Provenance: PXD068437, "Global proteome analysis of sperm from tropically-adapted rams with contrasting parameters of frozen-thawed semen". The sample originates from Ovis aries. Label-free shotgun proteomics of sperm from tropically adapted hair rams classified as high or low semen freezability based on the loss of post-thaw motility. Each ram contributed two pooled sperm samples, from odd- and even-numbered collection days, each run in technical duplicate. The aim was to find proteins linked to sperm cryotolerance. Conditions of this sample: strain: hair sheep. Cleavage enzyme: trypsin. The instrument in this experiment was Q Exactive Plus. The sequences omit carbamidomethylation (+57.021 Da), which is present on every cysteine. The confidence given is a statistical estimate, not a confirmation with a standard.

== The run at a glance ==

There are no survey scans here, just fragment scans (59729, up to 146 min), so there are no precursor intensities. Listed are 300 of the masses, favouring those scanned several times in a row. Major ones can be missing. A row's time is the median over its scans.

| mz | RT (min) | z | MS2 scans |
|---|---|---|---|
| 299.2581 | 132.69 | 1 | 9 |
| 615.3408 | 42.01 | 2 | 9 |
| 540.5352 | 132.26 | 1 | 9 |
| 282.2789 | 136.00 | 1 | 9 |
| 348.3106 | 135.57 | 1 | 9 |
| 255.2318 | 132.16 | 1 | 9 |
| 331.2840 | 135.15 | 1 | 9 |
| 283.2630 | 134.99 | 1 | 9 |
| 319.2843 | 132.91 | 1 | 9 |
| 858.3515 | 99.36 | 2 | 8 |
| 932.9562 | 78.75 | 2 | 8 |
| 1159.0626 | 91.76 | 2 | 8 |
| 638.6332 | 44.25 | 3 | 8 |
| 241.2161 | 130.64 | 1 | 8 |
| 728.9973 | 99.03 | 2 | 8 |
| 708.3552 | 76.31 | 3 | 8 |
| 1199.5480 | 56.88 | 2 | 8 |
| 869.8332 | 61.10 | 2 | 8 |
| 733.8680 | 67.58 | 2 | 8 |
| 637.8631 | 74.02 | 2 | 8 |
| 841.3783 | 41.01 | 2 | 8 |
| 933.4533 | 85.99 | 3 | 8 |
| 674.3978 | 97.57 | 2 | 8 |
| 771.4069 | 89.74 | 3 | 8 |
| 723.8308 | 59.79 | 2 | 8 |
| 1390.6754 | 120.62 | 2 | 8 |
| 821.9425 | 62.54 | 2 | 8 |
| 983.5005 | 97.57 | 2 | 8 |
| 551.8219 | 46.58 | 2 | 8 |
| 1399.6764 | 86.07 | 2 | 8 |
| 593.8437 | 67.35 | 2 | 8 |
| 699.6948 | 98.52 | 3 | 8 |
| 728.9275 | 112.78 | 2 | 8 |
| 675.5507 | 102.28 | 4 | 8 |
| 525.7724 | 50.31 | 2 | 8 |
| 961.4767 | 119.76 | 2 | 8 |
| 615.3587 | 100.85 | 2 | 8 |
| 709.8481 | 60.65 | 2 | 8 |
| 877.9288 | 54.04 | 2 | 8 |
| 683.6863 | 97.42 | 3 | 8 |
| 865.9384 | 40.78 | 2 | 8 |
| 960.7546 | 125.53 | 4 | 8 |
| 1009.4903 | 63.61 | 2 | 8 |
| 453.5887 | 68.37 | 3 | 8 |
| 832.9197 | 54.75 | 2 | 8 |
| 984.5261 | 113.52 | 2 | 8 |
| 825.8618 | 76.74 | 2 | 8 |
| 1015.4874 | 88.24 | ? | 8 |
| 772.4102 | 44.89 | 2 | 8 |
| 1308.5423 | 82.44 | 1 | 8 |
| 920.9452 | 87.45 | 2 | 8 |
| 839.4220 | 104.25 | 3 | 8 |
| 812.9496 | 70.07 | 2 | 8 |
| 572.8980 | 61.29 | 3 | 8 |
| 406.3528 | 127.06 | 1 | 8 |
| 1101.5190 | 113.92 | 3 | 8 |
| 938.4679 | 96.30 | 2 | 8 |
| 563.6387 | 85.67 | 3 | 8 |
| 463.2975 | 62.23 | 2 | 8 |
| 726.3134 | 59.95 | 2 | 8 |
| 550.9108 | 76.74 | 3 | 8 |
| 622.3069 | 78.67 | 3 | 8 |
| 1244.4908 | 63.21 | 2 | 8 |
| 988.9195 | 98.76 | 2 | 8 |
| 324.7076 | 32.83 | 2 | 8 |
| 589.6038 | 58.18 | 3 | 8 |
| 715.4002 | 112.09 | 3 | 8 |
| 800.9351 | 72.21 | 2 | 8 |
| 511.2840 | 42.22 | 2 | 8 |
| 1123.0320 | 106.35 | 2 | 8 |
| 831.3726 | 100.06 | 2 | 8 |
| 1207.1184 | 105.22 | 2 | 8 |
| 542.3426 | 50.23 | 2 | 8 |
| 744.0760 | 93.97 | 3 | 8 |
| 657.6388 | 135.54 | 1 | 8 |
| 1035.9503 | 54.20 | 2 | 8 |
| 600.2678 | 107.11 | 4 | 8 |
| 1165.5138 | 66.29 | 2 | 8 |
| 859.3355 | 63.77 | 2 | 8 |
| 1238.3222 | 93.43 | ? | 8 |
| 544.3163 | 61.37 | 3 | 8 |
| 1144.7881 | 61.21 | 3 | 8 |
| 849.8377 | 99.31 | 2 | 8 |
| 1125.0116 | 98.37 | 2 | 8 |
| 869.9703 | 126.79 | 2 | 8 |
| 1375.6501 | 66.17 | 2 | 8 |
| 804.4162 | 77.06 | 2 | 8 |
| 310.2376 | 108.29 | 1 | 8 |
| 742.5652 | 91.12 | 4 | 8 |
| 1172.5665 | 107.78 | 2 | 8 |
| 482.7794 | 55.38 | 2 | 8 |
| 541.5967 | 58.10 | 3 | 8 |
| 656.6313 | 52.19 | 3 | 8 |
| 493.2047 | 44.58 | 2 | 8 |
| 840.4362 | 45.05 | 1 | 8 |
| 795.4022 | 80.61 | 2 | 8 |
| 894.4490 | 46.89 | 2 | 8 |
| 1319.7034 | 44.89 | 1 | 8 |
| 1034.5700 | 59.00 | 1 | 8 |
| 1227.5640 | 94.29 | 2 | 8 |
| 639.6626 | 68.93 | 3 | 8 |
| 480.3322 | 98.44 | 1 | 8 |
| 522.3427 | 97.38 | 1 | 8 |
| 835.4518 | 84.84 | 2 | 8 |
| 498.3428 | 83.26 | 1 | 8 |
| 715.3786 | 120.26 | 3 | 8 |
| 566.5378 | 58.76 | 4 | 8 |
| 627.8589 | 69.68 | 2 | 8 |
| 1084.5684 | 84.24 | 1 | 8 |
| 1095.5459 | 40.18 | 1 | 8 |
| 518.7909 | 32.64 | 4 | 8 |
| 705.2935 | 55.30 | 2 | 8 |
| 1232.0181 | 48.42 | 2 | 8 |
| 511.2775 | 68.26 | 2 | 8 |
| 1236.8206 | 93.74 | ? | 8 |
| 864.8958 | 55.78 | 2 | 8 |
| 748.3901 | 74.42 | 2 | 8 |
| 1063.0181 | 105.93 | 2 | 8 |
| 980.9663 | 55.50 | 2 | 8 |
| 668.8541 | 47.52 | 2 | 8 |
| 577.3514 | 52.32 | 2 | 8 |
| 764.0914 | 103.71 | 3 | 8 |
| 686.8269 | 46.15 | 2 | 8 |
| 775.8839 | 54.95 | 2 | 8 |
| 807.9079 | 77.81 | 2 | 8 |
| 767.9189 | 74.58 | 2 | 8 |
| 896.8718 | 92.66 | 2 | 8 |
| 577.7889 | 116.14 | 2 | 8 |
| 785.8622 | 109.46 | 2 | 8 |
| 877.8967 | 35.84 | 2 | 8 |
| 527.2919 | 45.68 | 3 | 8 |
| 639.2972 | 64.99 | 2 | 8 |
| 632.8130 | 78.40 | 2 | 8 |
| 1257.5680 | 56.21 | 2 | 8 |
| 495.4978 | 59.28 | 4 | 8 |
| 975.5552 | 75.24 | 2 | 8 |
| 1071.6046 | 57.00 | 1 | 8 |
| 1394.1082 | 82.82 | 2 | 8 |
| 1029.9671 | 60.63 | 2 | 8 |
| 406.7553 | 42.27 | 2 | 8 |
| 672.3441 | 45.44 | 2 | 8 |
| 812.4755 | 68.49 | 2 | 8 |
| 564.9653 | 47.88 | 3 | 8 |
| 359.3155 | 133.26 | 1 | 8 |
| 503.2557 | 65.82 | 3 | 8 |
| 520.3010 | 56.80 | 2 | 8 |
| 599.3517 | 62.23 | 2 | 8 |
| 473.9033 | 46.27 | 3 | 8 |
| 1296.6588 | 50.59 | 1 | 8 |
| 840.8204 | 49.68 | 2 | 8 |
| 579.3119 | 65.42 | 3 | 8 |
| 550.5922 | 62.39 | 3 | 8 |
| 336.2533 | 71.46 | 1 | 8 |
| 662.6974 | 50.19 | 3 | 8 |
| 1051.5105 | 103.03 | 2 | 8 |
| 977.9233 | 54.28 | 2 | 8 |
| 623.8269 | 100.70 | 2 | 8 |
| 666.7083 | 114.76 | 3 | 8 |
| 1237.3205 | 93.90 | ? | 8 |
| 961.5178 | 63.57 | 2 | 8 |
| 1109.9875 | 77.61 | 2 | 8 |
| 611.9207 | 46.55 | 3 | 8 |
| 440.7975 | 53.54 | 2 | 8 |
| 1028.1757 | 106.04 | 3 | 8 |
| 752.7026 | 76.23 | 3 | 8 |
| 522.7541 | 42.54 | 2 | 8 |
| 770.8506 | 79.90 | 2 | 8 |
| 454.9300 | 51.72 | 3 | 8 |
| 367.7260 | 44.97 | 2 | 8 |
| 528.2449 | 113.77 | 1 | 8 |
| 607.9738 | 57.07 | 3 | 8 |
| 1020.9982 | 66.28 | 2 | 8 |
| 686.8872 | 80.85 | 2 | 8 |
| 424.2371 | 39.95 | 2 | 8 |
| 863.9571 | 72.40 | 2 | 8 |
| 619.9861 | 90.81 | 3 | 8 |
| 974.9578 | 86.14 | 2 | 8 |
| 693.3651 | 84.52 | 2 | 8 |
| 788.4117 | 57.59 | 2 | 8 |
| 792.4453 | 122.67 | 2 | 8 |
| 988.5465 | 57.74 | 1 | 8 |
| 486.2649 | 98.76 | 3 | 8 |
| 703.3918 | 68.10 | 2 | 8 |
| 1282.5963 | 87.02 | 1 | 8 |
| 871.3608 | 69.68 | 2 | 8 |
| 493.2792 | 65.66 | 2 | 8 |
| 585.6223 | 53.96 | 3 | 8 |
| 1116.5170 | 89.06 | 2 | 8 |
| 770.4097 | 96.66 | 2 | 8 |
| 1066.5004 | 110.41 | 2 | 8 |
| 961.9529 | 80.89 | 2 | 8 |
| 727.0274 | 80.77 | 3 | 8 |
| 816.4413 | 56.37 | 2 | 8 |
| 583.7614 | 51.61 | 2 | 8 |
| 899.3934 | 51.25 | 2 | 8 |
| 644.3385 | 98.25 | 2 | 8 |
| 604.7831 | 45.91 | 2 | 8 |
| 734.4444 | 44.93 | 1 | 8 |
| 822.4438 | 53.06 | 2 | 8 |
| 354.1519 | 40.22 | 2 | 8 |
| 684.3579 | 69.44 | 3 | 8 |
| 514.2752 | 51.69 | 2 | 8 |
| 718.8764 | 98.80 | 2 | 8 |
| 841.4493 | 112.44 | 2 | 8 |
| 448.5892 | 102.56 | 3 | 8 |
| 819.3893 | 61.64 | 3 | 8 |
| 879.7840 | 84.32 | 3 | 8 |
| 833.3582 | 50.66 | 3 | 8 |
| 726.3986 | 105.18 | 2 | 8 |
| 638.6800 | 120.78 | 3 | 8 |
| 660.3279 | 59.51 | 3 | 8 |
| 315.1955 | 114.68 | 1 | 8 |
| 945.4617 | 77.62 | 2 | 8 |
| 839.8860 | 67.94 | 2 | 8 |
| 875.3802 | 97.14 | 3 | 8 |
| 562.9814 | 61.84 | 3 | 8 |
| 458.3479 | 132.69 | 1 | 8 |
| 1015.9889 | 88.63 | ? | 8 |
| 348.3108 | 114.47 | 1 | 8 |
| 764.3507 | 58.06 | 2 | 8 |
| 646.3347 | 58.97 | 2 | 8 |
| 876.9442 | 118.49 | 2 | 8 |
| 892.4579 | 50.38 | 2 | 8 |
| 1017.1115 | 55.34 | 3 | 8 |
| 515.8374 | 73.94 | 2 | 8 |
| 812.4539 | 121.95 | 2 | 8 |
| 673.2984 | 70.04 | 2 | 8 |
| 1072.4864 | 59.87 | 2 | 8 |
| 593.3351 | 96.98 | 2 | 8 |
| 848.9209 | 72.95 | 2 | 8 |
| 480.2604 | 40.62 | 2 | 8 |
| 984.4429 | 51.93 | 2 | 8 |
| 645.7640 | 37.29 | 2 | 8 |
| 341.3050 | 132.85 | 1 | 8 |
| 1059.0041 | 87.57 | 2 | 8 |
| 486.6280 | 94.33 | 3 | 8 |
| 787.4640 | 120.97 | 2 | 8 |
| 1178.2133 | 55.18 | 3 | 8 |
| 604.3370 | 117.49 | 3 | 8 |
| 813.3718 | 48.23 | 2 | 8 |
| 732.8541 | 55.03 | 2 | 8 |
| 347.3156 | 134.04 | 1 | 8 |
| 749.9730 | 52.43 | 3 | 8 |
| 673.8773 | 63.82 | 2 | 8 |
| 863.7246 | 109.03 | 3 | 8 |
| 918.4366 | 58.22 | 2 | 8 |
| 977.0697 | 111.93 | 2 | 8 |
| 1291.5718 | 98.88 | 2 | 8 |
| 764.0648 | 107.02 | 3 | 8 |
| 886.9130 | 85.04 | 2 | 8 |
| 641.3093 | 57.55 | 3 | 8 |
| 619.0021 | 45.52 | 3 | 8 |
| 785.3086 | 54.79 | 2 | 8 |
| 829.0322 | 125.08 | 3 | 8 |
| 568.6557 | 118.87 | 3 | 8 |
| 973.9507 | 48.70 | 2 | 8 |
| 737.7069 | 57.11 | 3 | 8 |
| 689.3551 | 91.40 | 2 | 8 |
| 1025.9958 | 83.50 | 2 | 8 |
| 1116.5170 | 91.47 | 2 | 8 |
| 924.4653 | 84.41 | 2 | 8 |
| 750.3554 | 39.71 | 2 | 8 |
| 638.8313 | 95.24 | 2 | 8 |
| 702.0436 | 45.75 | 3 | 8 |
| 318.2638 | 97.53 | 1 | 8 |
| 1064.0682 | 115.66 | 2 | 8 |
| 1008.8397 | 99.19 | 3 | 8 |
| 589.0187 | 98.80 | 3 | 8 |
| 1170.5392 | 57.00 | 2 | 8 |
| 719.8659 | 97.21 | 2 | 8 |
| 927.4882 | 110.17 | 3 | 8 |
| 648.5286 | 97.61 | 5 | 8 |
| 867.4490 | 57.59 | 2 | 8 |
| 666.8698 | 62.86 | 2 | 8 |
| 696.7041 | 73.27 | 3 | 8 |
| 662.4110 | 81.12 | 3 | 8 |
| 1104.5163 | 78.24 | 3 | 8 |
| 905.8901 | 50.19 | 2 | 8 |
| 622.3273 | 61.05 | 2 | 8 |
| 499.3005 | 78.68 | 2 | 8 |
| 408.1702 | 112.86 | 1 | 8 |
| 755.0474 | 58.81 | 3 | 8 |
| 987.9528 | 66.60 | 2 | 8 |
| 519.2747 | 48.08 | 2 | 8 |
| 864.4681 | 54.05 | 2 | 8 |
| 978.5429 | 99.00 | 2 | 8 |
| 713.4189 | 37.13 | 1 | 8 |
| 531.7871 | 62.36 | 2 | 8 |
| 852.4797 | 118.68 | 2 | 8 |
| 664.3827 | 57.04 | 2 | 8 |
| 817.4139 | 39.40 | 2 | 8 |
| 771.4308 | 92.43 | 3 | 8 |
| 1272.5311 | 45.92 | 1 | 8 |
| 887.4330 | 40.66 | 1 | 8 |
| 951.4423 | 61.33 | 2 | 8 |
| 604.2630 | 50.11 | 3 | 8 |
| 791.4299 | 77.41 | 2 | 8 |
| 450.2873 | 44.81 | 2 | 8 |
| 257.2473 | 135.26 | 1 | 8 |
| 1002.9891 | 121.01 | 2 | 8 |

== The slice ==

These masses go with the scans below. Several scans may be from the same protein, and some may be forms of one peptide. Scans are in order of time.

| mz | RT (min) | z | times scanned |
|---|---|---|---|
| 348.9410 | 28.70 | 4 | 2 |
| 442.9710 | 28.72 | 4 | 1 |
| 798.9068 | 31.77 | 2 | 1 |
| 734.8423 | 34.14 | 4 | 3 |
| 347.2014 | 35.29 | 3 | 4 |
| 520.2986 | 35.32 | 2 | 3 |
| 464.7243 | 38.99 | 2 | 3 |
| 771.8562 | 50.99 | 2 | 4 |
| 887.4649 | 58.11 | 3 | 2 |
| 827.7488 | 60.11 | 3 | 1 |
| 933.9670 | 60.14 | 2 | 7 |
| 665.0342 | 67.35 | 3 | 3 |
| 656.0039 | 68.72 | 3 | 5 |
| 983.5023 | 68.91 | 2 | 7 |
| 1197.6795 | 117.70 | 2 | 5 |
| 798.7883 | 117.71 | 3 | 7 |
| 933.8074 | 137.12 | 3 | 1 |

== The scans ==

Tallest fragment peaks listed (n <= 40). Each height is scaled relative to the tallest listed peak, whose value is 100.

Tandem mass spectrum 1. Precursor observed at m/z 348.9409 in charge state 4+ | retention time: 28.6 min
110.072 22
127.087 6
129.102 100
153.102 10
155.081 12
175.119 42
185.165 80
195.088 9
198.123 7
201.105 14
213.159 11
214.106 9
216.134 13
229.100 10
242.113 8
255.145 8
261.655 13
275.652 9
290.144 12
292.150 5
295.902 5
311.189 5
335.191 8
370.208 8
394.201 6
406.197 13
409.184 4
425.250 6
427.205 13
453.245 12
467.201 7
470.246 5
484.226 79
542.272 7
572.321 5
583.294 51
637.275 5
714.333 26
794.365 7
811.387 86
Annotation: y1 +R 175.119 | y2 +D 290.144 | y3 +H 427.205 | y3^2 214.106 | y4 +G 484.226 | y5 +V 583.294 | y5^2 292.150 | y6 +M 714.333 | y7 +P 811.387 | y7^2 406.197 | y8^2 +K 470.246 | y10^2 +GS 542.272 | y11^3 +P 394.201 | y11^4 295.902 | b2 +VI 213.159 | y4-NH3 467.201 | y7-NH3 794.365 | a2 185.165 | internal PG-CO 127.087 | internal PG 155.081 | internal GH 195.088 | internal SK-H2O 198.123 | internal PM-CO 201.105 | internal SK 216.134 | internal PM 229.100 | internal PGS 242.113 | internal PGSK 370.208 | internal VGHD 409.184 | internal PMVGHD 637.275 | immonium H 110.072
Peptide candidates:
#1 VIPGSKPMVGHDR (prob. 0.99)
Source protein: Golgi associated RAB2 interactor family member 3 (GARIN3, A0AC11CAZ1)

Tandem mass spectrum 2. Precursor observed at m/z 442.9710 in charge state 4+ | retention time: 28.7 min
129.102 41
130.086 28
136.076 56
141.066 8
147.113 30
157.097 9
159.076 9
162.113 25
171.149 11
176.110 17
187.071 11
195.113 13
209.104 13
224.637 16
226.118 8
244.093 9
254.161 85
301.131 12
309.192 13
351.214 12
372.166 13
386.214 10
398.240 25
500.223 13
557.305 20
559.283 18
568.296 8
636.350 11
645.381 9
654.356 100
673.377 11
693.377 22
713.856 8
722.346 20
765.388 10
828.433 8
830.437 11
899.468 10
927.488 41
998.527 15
Annotation: y1 +K 147.113 | y6 636.350 | y7 +G 693.377 | y8 +H 830.437 | y9 +P 927.488 | y10 +A 998.527 | y11^2 +H 568.296 | y14^2 +GAY 713.856 | b2 +VG 157.097 | y1-NH3 130.086 | a2 129.102 | internal GGE 244.093 | internal AYH 372.166 | immonium Y 136.076
Peptide candidates:
#1 VGGEGAYHAPHGSTTSLK (prob. 0.99)
Source protein: Golgi associated RAB2 interactor family member 3 (GARIN3, A0AC11CAZ1)

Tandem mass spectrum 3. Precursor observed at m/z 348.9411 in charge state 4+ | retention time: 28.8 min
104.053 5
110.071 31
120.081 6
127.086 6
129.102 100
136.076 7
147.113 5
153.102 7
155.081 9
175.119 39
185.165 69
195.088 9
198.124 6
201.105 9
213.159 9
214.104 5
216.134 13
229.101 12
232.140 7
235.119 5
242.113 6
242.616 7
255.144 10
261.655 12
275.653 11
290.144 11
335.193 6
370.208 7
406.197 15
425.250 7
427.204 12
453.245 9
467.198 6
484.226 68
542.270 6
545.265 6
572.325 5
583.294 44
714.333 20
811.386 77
Same precursor as scan 1 and at about the same time. Shared peaks include that scan's y3, y3^2, y4, y5, y6, y7, y7^2 and y10^2.
Annotation: y1 +R 175.119 | y2 +D 290.144 | y3 +H 427.204 | y3^2 214.104 | y4 +G 484.226 | y4^2 242.616 | y5 +V 583.294 | y6 +M 714.333 | y7 +P 811.386 | y7^2 406.197 | y10^2 +GSK 542.270 | b2 +VI 213.159 | y4-NH3 467.198 | a2 185.165 | internal PG-CO 127.086 | internal PG 155.081 | internal GH 195.088 | internal SK-H2O 198.124 | internal PM-CO 201.105 | internal SK 216.134 | internal PM 229.101 | internal PGS 242.113 | internal PGSK 370.208 | immonium M 104.053 | immonium H 110.071
Peptide candidates:
#1 VIPGSKPMVGHDR (prob. 0.99)
Source protein: Golgi associated RAB2 interactor family member 3 (GARIN3, A0AC11CAZ1)

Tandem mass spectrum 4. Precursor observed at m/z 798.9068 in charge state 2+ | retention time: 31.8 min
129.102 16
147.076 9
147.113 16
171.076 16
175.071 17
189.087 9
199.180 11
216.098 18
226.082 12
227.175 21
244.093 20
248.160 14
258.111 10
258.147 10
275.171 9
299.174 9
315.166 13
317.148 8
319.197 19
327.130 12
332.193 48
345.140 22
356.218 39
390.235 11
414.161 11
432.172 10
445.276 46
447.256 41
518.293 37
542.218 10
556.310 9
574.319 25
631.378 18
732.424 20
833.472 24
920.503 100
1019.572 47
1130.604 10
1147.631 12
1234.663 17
Annotation: y1 +K 147.113 | y2 +T 248.160 | y3 +A 319.197 | y4 +A 390.235 | y5 +G 447.256 | y6 +A 518.293 | y7 +L 631.378 | y8 +T 732.424 | y9 +T 833.472 | y10 +S 920.503 | y11 +V 1019.572 | y12 +Q 1147.631 | y12^2 574.319 | y13 +S 1234.663 | b2 +SS 175.071 | y1-H2O 129.102 | y12-NH3 1130.604 | b3-H2O 244.093 | b4-H2O 345.140 | b5-H2O 432.172 | a2 147.076 | internal ST-H2O 171.076 | internal ST 189.087 | internal SQ 216.098 | internal SQV 315.166 | internal TSQ 317.148
Peptide candidates:
#1 SSSTSQVSTTLAGAATK (prob. 0.99)
Source protein: Golgi associated RAB2 interactor family member 3 (GARIN3, A0AC11CAZ1)

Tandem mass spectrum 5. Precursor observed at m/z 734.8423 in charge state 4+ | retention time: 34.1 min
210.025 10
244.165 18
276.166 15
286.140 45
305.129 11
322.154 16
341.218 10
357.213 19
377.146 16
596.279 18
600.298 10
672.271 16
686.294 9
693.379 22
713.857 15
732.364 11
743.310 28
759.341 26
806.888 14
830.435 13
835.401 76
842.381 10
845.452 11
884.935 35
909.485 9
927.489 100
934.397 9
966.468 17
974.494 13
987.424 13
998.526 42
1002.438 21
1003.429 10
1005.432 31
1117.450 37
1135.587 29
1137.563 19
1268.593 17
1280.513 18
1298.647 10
Relative to scan 2, this peptide measures about 1167.49 Da heavier. Recurring here: that scan's y7, y8, y9, y10 and y14^2.
Annotation: y7 693.379 | y8 +H 830.435 | y9 +P 927.489 | y10 +A 998.526 | y11 +H 1135.587 | y12 +Y 1298.647 | y14^2 +GA 713.857 | y16^2 +GE 806.888 | y17^2 +G 835.401 | y18^2 +V 884.935 | y19^2 +Y 966.468 | b3 +LGD 286.140 | b7 600.298 | b10 +SSC 934.397 | b11 +A 1005.432 | y9-H2O 909.485 | b11-H2O 987.424
Peptide candidates:
#1 LGDVSGASSCAYVGGEGAYHAPHGSTTSLK (prob. 0.90)
Source protein: Golgi associated RAB2 interactor family member 3 (GARIN3, A0AC11CAZ1)

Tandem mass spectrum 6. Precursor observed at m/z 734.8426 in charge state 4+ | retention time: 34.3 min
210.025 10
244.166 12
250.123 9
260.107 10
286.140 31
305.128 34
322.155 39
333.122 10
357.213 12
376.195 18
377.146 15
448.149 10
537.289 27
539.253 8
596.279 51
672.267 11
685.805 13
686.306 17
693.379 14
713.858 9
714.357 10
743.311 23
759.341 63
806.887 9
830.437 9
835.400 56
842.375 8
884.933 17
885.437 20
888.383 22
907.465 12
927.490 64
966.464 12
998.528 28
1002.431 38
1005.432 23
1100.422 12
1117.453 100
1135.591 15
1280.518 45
Same precursor as scan 5 and at about the same time. Shared peaks include that scan's y9, y10, y11, y14^2, y16^2, y17^2, y18^2 and y19^2.
Annotation: y7 693.379 | y8 +H 830.437 | y9 +P 927.490 | y10 +A 998.528 | y11 +H 1135.591 | y14^2 +GAY 713.858 | y16^2 +GE 806.887 | y17^2 +G 835.400 | y18^2 +V 884.933 | y19^2 +Y 966.464 | b3 +LGD 286.140 | b11 1005.432 | y14^2 isotope 714.357 | y18^2 isotope 885.437
Peptide candidates:
#1 LGDVSGASSCAYVGGEGAYHAPHGSTTSLK (prob. 0.90)
Source protein: Golgi associated RAB2 interactor family member 3 (GARIN3, A0AC11CAZ1)

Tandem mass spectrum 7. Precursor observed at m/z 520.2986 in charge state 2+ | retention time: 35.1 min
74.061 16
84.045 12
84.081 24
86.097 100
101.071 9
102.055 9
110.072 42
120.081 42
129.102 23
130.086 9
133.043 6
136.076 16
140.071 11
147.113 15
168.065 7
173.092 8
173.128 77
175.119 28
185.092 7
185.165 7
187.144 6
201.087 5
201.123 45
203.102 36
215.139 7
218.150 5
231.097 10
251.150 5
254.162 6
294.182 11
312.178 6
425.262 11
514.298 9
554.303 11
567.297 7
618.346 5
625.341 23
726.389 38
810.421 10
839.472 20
Annotation: y1 +R 175.119 | y2 +H 312.178 | y3 +L 425.262 | y4 +E 554.303 | y5 +A 625.341 | y6 +T 726.389 | y7 +L 839.472 | b2 +SL 201.123 | a2 173.128 | internal TA 173.092 | internal LT-CO 187.144 | internal AE 201.087 | internal LT 215.139 | internal LH 251.150 | immonium T 74.061 | immonium E-H2O 84.045 | immonium L/I 86.097 | immonium E 102.055 | immonium H 110.072
Peptide candidates:
#1 SLLTAELHR (prob. 0.99)
Source protein: Golgi associated RAB2 interactor family member 3 (GARIN3, A0AC11CAZ1)

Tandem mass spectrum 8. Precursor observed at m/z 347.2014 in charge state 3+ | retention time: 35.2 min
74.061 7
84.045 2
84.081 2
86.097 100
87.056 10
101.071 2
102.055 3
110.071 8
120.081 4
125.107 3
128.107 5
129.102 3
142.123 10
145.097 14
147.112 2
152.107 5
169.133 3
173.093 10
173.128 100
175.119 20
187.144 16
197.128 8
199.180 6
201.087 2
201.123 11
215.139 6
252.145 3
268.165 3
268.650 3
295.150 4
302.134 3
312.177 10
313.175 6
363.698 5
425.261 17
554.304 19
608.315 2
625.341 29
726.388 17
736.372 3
The same neutral mass as scan 7, in a different charge state and at about the same time. The peaks in common include that scan's b2, y1, y2, y3, y4, y5 and y6.
Annotation: y1 +R 175.119 | y2 +H 312.177 | y3 +L 425.261 | y4 +E 554.304 | y5 +A 625.341 | y5^2 313.175 | y6 +T 726.388 | y6^2 363.698 | b2 +SL 201.123 | y2-NH3 295.150 | y4-H2O^2 268.650 | y5-NH3 608.315 | a2 173.128 | internal TA-CO 145.097 | internal TA 173.093 | internal LT-CO 187.144 | internal LT-H2O 197.128 | internal AE 201.087 | internal LT 215.139 | internal TAE 302.134 | immonium T 74.061 | immonium E-H2O 84.045 | immonium L/I 86.097 | immonium E 102.055 | immonium H 110.071
Peptide candidates:
#1 SLLTAELHR (prob. 0.99)
Source protein: Golgi associated RAB2 interactor family member 3 (GARIN3, A0AC11CAZ1)

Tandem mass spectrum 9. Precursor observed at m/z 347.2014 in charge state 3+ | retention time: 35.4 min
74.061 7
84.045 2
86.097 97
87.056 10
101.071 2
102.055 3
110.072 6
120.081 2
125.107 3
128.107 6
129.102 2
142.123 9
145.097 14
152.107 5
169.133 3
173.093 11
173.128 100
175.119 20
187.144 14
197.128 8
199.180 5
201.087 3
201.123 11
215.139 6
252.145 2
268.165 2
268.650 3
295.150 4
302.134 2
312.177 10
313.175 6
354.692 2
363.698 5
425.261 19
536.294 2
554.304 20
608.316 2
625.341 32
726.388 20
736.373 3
The same precursor as scan 8 and at about the same time. Recurring here: scan 8's y1, y2, y3, y4, y5, y5^2, y6 and y6^2.
Annotation: y1 +R 175.119 | y2 +H 312.177 | y3 +L 425.261 | y4 +E 554.304 | y5 +A 625.341 | y5^2 313.175 | y6 +T 726.388 | y6^2 363.698 | b2 +SL 201.123 | y2-NH3 295.150 | y4-H2O 536.294 | y4-H2O^2 268.650 | y5-NH3 608.316 | y6-H2O^2 354.692 | a2 173.128 | internal TA-CO 145.097 | internal TA 173.093 | internal LT-CO 187.144 | internal LT-H2O 197.128 | internal AE 201.087 | internal LT 215.139 | internal TAE 302.134 | immonium T 74.061 | immonium E-H2O 84.045 | immonium L/I 86.097 | immonium E 102.055 | immonium H 110.072
Peptide candidates:
#1 SLLTAELHR (prob. 0.99)
Source protein: Golgi associated RAB2 interactor family member 3 (GARIN3, A0AC11CAZ1)

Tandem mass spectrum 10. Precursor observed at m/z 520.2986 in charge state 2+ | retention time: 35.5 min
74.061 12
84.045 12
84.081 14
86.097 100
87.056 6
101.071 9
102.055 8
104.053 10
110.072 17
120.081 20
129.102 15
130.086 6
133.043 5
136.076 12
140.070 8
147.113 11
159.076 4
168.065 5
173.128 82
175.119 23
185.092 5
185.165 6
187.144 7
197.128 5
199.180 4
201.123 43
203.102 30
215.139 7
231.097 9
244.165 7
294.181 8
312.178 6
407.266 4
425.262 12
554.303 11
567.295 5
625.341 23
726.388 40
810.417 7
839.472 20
Same precursor as scan 7 and at about the same time. Shared peaks include that scan's b2, y1, y2, y3, y4, y5, y6 and y7.
Annotation: y1 +R 175.119 | y2 +H 312.178 | y3 +L 425.262 | y4 +E 554.303 | y5 +A 625.341 | y6 +T 726.388 | y7 +L 839.472 | b2 +SL 201.123 | a2 173.128 | internal LT-CO 187.144 | internal LT-H2O 197.128 | internal LT 215.139 | immonium T 74.061 | immonium E-H2O 84.045 | immonium L/I 86.097 | immonium E 102.055 | immonium H 110.072
Peptide candidates:
#1 SLLTAELHR (prob. 0.99)
Source protein: Golgi associated RAB2 interactor family member 3 (GARIN3, A0AC11CAZ1)

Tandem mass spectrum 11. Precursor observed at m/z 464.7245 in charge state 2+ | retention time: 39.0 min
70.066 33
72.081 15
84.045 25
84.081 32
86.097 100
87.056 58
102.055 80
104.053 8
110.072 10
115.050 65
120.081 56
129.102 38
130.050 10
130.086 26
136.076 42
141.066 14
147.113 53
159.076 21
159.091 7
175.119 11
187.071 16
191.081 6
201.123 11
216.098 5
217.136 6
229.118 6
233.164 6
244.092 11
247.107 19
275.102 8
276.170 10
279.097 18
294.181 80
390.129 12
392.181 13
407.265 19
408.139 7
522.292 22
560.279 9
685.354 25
Annotation: y1 +K 147.113 | y2 +F 294.181 | y3 +I 407.265 | y4 +D 522.292 | y5 +Y 685.354 | b2 +GG 115.050 | b3 +E 244.092 | y1-H2O 129.102 | y1-NH3 130.086 | y2-H2O 276.170 | a2 87.056 | a3 216.098 | internal GE-CO 159.076 | internal GE 187.071 | internal DI-CO 201.123 | internal DI 229.118 | internal YD 279.097 | internal EYD-H2O 390.129 | internal YDI 392.181 | internal EYD 408.139 | immonium E-H2O 84.045 | immonium K-NH3 84.081 | immonium L/I 86.097 | immonium E 102.055 | immonium F 120.081 | immonium Y 136.076
Peptide candidates:
#1 GGEYDIFK (prob. 0.99)
Source protein: Golgi associated RAB2 interactor family member 3 (GARIN3, A0AC11CAZ1)

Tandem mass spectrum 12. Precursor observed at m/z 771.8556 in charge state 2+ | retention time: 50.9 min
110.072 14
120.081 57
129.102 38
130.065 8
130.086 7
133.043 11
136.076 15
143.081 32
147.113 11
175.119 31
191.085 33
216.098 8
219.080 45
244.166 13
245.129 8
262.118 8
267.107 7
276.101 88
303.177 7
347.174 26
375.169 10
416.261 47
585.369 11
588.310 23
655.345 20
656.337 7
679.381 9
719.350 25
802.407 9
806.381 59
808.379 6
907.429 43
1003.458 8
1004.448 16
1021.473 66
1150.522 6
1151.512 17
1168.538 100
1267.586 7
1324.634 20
Annotation: y1 +R 175.119 | y2 +Q 303.177 | y3 +L 416.261 | y5 +GD 588.310 | y6 +M 719.350 | y7 +S 806.381 | y8 +T 907.429 | y9 +N 1021.473 | y10 +F 1168.538 | y12 +GV 1324.634 | b2 +SM 219.080 | b3 +G 276.101 | b4 +V 375.169 | y9-H2O 1003.458 | y9-NH3 1004.448 | y10-H2O 1150.522 | y10-NH3 1151.512 | a2 191.085 | a4 347.174 | internal NT 216.098 | internal FN 262.118 | immonium F 120.081
Peptide candidates:
#1 SMGVFNTSMGDLQR (prob. 0.99)
Source protein: Golgi associated RAB2 interactor family member 3 (GARIN3, A0AC11CAZ1)

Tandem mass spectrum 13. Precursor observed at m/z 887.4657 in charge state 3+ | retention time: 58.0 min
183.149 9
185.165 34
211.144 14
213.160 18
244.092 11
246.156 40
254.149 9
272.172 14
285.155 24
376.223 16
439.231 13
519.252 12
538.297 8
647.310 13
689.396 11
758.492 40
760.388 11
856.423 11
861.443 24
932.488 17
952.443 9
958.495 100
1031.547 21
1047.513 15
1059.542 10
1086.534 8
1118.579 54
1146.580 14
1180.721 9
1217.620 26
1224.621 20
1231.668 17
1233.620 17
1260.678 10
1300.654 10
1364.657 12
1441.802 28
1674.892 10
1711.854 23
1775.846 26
Annotation: y2 +AR 246.156 | y5 +TGD 519.252 | y6 +Q 647.310 | y7 +L 760.388 | y8 +T 861.443 | y9 +P 958.495 | y10 +T 1059.542 | y11 +S 1146.580 | y20^2 1086.534 | y22^2 +YL 1224.621 | b2 +LV 213.160 | b3 +Y 376.223 | b6 +LLR 758.492 | a2 185.165 | internal GDA 244.092
Peptide candidates:
#1 LVYLLRPPVESCSSTPTLQTGDAR (prob. 0.99)
Source protein: Golgi associated RAB2 interactor family member 3 (GARIN3, A0AC11CAZ1)

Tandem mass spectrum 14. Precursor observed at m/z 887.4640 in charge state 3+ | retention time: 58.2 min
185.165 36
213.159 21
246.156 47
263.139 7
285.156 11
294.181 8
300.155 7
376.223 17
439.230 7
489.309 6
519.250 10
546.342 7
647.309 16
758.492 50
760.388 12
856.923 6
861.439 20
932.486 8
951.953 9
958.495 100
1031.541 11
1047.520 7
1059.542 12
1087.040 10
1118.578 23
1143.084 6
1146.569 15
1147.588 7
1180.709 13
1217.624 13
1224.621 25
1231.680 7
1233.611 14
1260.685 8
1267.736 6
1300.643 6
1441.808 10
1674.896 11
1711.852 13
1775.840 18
Same precursor as scan 13 and at about the same time. Recurring here: that scan's y5, y6, y7, y8, y9, y10, y11 and y22^2.
Annotation: y2 +AR 246.156 | y5 +TGD 519.250 | y6 +Q 647.309 | y7 +L 760.388 | y8 +T 861.439 | y9 +P 958.495 | y10 +T 1059.542 | y11 +S 1146.569 | y12 +S 1233.611 | y18^2 951.953 | y21^2 +LLR 1143.084 | y22^2 +Y 1224.621 | b2 +LV 213.159 | b3 +Y 376.223 | b4 +L 489.309 | b6 +LR 758.492 | b10 1180.709 | b11 +S 1267.736 | a2 185.165 | internal VY 263.139 | internal PPV 294.181 | internal TPT 300.155 | internal YLLR 546.342
Peptide candidates:
#1 LVYLLRPPVESCSSTPTLQTGDAR (prob. 0.99)
Source protein: Golgi associated RAB2 interactor family member 3 (GARIN3, A0AC11CAZ1)

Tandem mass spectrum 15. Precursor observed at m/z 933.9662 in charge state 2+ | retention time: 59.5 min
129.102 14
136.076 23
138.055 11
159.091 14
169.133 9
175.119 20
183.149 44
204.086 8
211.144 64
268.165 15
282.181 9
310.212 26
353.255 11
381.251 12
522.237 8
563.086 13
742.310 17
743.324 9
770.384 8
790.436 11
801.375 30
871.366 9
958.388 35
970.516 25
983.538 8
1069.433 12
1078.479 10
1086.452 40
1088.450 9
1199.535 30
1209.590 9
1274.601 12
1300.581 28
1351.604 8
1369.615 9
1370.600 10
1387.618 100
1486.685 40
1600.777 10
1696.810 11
Annotation: y1 +R 175.119 | y4 +MSE 522.237 | y6 +GY 742.310 | y7 +E 871.366 | y8 +S 958.388 | y9 +Q 1086.452 | y10 +L 1199.535 | y11 +T 1300.581 | y12 +S 1387.618 | y13 +V 1486.685 | y15 +PL 1696.810 | b3 +VAP 268.165 | b4 +L 381.251 | y9-NH3 1069.433 | y12-H2O 1369.615 | y12-NH3 1370.600 | a4 353.255 | internal PL-CO 183.149 | internal PL 211.144 | internal APL 282.181 | internal PLV 310.212 | immonium Y 136.076
Peptide candidates:
#1 VAPLVSTLQSEGYMSER (prob. 0.99)
Source protein: Golgi associated RAB2 interactor family member 3 (GARIN3, A0AC11CAZ1)

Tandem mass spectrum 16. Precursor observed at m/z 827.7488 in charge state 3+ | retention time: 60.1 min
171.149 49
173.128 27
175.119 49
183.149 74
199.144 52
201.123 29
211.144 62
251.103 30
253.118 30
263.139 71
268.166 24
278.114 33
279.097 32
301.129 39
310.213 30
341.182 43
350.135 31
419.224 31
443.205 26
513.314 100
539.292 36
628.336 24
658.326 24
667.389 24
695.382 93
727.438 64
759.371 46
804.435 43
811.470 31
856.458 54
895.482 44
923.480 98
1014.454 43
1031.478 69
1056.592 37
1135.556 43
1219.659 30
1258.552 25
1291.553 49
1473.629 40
Annotation: y4 419.224 | y13 1473.629 | b2 +VV 199.144 | a2 171.149
Peptide candidates:
#1 VVAPLVSTLQSEGYMSERDGSQK (prob. 0.60)
Source protein: Golgi associated RAB2 interactor family member 3 (GARIN3, A0AC11CAZ1), if the peptide is right

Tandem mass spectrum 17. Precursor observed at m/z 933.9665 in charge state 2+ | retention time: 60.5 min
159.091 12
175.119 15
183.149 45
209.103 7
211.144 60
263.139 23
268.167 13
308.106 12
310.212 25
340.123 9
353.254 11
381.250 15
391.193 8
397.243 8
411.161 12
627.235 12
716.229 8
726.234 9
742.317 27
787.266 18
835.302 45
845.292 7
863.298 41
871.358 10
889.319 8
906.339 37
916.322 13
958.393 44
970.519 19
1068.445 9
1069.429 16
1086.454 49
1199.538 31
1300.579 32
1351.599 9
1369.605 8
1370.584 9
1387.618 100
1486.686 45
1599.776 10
The same precursor as scan 15. The peaks in common include that scan's y6, y7, y8, y9, y10, y11, y12 and y13.
Annotation: y1 +R 175.119 | y3 +SE 391.193 | y6 +GYM 742.317 | y7 +E 871.358 | y8 +S 958.393 | y9 +Q 1086.454 | y10 +L 1199.538 | y11 +T 1300.579 | y12 +S 1387.618 | y13 +V 1486.686 | y14 +L 1599.776 | b3 +VAP 268.167 | b4 +L 381.250 | y9-H2O 1068.445 | y9-NH3 1069.429 | y12-H2O 1369.605 | y12-NH3 1370.584 | a4 353.254 | internal PL-CO 183.149 | internal PL 211.144 | internal PLV 310.212 | internal PLVS 397.243
Peptide candidates:
#1 VAPLVSTLQSEGYMSER (prob. 0.99)
Source protein: Golgi associated RAB2 interactor family member 3 (GARIN3, A0AC11CAZ1)

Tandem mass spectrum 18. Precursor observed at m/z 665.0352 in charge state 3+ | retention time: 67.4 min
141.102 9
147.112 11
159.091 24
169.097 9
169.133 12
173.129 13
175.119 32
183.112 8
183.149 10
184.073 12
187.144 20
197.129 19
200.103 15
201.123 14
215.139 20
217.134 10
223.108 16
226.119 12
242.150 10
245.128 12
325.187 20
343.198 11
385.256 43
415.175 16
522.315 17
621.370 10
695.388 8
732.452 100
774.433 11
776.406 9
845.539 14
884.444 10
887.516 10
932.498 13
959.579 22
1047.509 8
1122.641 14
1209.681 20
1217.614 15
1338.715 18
Annotation: y1 +R 175.119 | y3 +PL 385.256 | y4 +H 522.315 | y6 +PL 732.452 | y7 +L 845.539 | y8 +N 959.579 | y9 +Y 1122.641 | y10 +S 1209.681 | y11 +E 1338.715 | b3 +GAL 242.150 | b4 +T 343.198 | b4-H2O 325.187 | internal LT-CO 187.144 | internal LT-H2O 197.129 | internal AQ 200.103 | internal LT 215.139
Peptide candidates:
#1 GALTLAQESYNLPLHPLR (prob. 0.99)
Source protein: Lutropin subunit beta (JEQ12_005533, A0A836CVY0)

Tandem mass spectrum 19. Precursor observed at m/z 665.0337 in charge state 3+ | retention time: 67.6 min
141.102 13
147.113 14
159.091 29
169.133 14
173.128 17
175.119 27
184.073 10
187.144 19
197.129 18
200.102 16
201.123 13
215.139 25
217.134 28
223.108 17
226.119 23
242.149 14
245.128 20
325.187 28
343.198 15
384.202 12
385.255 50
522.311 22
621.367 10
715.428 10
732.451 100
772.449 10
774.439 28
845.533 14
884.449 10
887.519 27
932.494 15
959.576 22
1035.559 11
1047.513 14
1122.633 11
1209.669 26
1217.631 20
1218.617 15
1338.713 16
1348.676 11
Same precursor as scan 18 and at about the same time. Shared peaks include that scan's y3, y4, y6, y7, y8, y9, y10 and y11.
Annotation: y1 +R 175.119 | y3 +PL 385.255 | y4 +H 522.311 | y6 +PL 732.451 | y7 +L 845.533 | y8 +N 959.576 | y9 +Y 1122.633 | y10 +S 1209.669 | y11 +E 1338.713 | b3 +GAL 242.149 | b4 +T 343.198 | y6-NH3 715.428 | b4-H2O 325.187 | internal LT-CO 187.144 | internal LT-H2O 197.129 | internal AQ 200.102 | internal LT 215.139
Peptide candidates:
#1 GALTLAQESYNLPLHPLR (prob. 0.99)
Source protein: Lutropin subunit beta (JEQ12_005533, A0A836CVY0)

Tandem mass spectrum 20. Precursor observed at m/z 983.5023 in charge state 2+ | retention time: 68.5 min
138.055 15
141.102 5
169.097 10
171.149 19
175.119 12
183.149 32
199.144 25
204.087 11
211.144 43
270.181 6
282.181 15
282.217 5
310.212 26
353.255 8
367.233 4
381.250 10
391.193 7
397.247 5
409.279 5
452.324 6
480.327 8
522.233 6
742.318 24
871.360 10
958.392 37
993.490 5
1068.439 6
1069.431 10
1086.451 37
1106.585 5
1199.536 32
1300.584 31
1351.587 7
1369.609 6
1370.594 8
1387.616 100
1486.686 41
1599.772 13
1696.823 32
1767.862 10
Against scan 17, the neutral mass is about 99.07 Da heavier. Recurring here: scan 17's y7, y8, y9, y10, y11, y12, y13 and y14. Shifted by that mass: that scan's b3 to 367.233 (b4 here).
Annotation: y1 +R 175.119 | y3 +SE 391.193 | y4 +M 522.233 | y6 +GY 742.318 | y7 +E 871.360 | y8 +S 958.392 | y9 +Q 1086.451 | y10 +L 1199.536 | y11 +T 1300.584 | y12 +S 1387.616 | y13 +V 1486.686 | y14 +L 1599.772 | y15 +P 1696.823 | y16 +A 1767.862 | b2 +VV 199.144 | b3 +A 270.181 | b4 +P 367.233 | y9-H2O 1068.439 | y9-NH3 1069.431 | y12-H2O 1369.609 | y12-NH3 1370.594 | a2 171.149 | internal AP-CO 141.102 | internal AP 169.097 | internal PL-CO 183.149 | internal PL 211.144 | internal APL 282.181 | internal PLV 310.212 | internal VAPL 381.250 | internal PLVS 397.247
Peptide candidates:
#1 VVAPLVSTLQSEGYMSER (prob. 0.99)
Source protein: Golgi associated RAB2 interactor family member 3 (GARIN3, A0AC11CAZ1)

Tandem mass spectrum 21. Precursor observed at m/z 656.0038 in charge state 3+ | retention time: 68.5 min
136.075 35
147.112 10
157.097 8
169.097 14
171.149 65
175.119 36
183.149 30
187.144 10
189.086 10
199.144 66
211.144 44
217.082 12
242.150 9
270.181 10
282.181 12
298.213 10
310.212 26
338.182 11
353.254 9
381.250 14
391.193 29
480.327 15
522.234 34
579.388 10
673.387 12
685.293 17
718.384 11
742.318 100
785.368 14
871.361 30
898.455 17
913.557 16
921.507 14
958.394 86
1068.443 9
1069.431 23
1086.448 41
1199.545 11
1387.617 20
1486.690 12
Same neutral mass as scan 20, in a different charge state and at about the same time. Shared peaks include that scan's y4, y6, y7, y8, y9, y10, y12 and y13.
Annotation: y1 +R 175.119 | y3 +SE 391.193 | y4 +M 522.234 | y5 +Y 685.293 | y6 +G 742.318 | y7 +E 871.361 | y8 +S 958.394 | y9 +Q 1086.448 | y10 +L 1199.545 | y12 +ST 1387.617 | y13 +V 1486.690 | b2 +VV 199.144 | b3 +A 270.181 | b6 +PLV 579.388 | y9-H2O 1068.443 | y9-NH3 1069.431 | a2 171.149 | internal AP 169.097 | internal PL-CO 183.149 | internal ST 189.086 | internal PL 211.144 | internal SE 217.082 | internal LQ 242.150 | internal APL 282.181 | internal PLV 310.212 | internal VAPL 381.250 | immonium Y 136.075
Peptide candidates:
#1 VVAPLVSTLQSEGYMSER (prob. 0.99)
Source protein: Golgi associated RAB2 interactor family member 3 (GARIN3, A0AC11CAZ1)

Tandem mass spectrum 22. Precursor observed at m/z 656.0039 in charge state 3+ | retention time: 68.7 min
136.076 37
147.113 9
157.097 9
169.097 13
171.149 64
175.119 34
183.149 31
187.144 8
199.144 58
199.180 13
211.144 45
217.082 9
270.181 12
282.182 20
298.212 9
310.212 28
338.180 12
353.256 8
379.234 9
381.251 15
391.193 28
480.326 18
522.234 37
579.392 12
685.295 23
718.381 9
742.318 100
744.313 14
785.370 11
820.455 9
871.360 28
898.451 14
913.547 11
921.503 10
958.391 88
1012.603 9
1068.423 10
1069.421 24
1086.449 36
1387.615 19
The same neutral mass as scan 20, at another charge and at about the same time. The peaks in common include that scan's y1, y3, y4, y6, y7, y8, y9 and y12.
Annotation: y1 +R 175.119 | y3 +SE 391.193 | y4 +M 522.234 | y5 +Y 685.295 | y6 +G 742.318 | y7 +E 871.360 | y8 +S 958.391 | y9 +Q 1086.449 | y12 +STL 1387.615 | b2 +VV 199.144 | b3 +A 270.181 | b6 +PLV 579.392 | y9-NH3 1069.421 | a2 171.149 | internal AP 169.097 | internal PL-CO 183.149 | internal PL 211.144 | internal SE 217.082 | internal APL 282.182 | internal PLV 310.212 | internal VAPL 381.251 | immonium Y 136.076
Peptide candidates:
#1 VVAPLVSTLQSEGYMSER (prob. 0.99)
Source protein: Golgi associated RAB2 interactor family member 3 (GARIN3, A0AC11CAZ1)

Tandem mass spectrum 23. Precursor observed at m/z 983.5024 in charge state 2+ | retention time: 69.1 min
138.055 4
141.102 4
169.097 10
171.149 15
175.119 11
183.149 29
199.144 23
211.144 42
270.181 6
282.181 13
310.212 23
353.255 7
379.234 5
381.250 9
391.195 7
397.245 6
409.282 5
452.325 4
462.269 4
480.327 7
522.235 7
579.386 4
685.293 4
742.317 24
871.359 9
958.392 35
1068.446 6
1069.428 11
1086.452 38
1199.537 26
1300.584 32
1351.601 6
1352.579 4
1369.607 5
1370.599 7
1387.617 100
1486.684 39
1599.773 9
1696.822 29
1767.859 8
The same precursor as scan 20. The peaks in common include that scan's y9, y10, y11, y12, y13, y14, y15 and y16.
Annotation: y1 +R 175.119 | y3 +SE 391.195 | y4 +M 522.235 | y5 +Y 685.293 | y6 +G 742.317 | y7 +E 871.359 | y8 +S 958.392 | y9 +Q 1086.452 | y10 +L 1199.537 | y11 +T 1300.584 | y12 +S 1387.617 | y13 +V 1486.684 | y14 +L 1599.773 | y15 +P 1696.822 | y16 +A 1767.859 | b2 +VV 199.144 | b3 +A 270.181 | b6 +PLV 579.386 | y9-H2O 1068.446 | y9-NH3 1069.428 | y12-H2O 1369.607 | y12-NH3 1370.599 | a2 171.149 | internal AP-CO 141.102 | internal AP 169.097 | internal PL-CO 183.149 | internal PL 211.144 | internal APL 282.181 | internal PLV 310.212 | internal VAPL 381.250 | internal PLVS 397.245
Peptide candidates:
#1 VVAPLVSTLQSEGYMSER (prob. 0.99)
Source protein: Golgi associated RAB2 interactor family member 3 (GARIN3, A0AC11CAZ1)

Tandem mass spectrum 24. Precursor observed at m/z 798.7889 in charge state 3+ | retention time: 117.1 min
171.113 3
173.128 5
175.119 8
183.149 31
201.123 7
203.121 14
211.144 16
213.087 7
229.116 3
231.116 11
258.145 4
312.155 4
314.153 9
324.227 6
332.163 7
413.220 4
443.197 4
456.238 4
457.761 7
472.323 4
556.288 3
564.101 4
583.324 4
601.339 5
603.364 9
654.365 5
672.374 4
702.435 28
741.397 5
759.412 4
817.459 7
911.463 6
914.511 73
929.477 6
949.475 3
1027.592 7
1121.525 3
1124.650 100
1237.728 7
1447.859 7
Annotation: y1 +R 175.119 | y4 +LLA 472.323 | y5 +M 603.364 | y6 +V 702.435 | y7 +D 817.459 | y8 +P 914.511 | y8^2 457.761 | y9 +L 1027.592 | y10 +P 1124.650 | y11 +L 1237.728 | y13 +PI 1447.859 | b2 +MV 231.116 | b3 +T 332.163 | b6 +VGI 601.339 | b7 +A 672.374 | b8 +S 759.412 | b3-H2O 314.153 | b4-H2O 413.220 | b6-H2O 583.324 | b7-H2O 654.365 | b8-H2O 741.397 | b10-H2O 929.477 | a2 203.121 | internal GI 171.113 | internal VT-CO 173.128 | internal PI-CO 183.149 | internal VT 201.123 | internal PI 211.144 | internal PD 213.087 | internal TVG 258.145 | internal PDV 312.155 | internal PIL 324.227 | internal PDVM 443.197
Peptide candidates:
#1 MVTVGIASTSPILPLPDVMLLAR (prob. 0.98)
Source protein: Golgi associated RAB2 interactor family member 3 (GARIN3, A0AC11CAZ1)

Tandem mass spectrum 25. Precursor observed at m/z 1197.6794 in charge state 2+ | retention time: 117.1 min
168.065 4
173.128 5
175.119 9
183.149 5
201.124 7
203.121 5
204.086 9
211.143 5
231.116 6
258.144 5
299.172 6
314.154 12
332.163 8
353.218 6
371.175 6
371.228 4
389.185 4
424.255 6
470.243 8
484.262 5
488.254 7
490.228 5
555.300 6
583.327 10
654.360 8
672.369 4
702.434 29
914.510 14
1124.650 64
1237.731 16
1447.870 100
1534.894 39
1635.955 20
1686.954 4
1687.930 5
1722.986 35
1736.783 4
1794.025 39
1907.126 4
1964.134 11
Same neutral mass as scan 24, at another charge and at about the same time. Recurring here: that scan's b3, b7, y1, y6, y8, y10, y11 and y13.
Annotation: y1 +R 175.119 | y6 702.434 | y8 +PD 914.510 | y10 +PL 1124.650 | y11 +L 1237.731 | y13 +PI 1447.870 | y14 +S 1534.894 | y15 +T 1635.955 | y16 +S 1722.986 | y17 +A 1794.025 | y18 +I 1907.126 | y19 +G 1964.134 | b2 +MV 231.116 | b3 +T 332.163 | b5 +VG 488.254 | b7 +IA 672.369 | b3-H2O 314.154 | b5-H2O 470.243 | b6-H2O 583.327 | b7-H2O 654.360 | a2 203.121 | internal VT-CO 173.128 | internal PI-CO 183.149 | internal VT 201.124 | internal PI 211.143 | internal TVG 258.144 | internal TVGI 371.228
Peptide candidates:
#1 MVTVGIASTSPILPLPDVMLLAR (prob. 0.98)
Source protein: Golgi associated RAB2 interactor family member 3 (GARIN3, A0AC11CAZ1)

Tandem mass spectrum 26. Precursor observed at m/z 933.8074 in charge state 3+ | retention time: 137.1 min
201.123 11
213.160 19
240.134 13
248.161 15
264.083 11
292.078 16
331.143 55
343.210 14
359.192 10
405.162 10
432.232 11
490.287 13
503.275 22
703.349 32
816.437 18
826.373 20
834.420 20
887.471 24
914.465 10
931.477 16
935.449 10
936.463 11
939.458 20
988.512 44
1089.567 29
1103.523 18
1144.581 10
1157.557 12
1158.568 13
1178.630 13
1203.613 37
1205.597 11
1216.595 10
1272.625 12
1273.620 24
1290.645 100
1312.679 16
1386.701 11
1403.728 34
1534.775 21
Annotation: y2 +TK 248.161 | y4 +IE 490.287 | y10 1178.630 | b12 1205.597 | b14^2 +VT 703.349 | y3-H2O 359.192 | y11-NH3 1290.645 | y17-H2O^2 936.463
Peptide candidates:
#1 APVGEDVEIHGTVTSETMETIIIETK (prob. 0.60)
Source protein: Golgi associated RAB2 interactor family member 3 (GARIN3, A0AC11CAZ1), if the peptide is right

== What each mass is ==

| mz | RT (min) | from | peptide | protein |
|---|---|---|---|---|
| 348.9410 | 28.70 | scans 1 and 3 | VIPGSKPMVGHDR | GARIN3 |
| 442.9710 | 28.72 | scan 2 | VGGEGAYHAPHGSTTSLK | GARIN3 |
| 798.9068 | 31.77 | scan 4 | SSSTSQVSTTLAGAATK | GARIN3 |
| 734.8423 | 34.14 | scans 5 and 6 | LGDVSGASSCAYVGGEGAYHAPHGSTTSLK | GARIN3 |
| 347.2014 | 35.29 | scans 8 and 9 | SLLTAELHR | GARIN3 |
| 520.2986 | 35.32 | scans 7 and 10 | SLLTAELHR | GARIN3 |
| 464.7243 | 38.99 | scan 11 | GGEYDIFK | GARIN3 |
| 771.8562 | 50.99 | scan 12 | SMGVFNTSMGDLQR | GARIN3 |
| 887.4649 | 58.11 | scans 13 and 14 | LVYLLRPPVESCSSTPTLQTGDAR | GARIN3 |
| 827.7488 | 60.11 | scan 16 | VVAPLVSTLQSEGYMSERDGSQK (uncertain) | GARIN3, if the peptide is right |
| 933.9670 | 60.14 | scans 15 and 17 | VAPLVSTLQSEGYMSER | GARIN3 |
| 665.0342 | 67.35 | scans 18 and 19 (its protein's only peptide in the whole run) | GALTLAQESYNLPLHPLR | Lutropin subunit beta (A0A836CVY0) (rests on one peptide) |
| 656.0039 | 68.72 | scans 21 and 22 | VVAPLVSTLQSEGYMSER | GARIN3 |
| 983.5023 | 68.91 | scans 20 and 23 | VVAPLVSTLQSEGYMSER | GARIN3 |
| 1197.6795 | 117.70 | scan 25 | MVTVGIASTSPILPLPDVMLLAR | GARIN3 |
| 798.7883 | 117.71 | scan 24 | MVTVGIASTSPILPLPDVMLLAR | GARIN3 |
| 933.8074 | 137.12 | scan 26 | APVGEDVEIHGTVTSETMETIIIETK (uncertain) | GARIN3, if the peptide is right |

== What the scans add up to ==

- Scans 1, 2, 3, 4, 5, 6, 7, 8, 9, 10, 11, 12, 13, 14, 15, 17, 20, 21, 22, 23, 24 and 25: 11 peptides of Golgi associated RAB2 interactor family member 3 (GARIN3, A0AC11CAZ1). These scans cover residues 17-30, 35-42, 69-91, 171-194, 201-209, 221-250, 297-313, 379-396 and 527-539 of its 587 residues. Scans 16 and 26 may belong here too.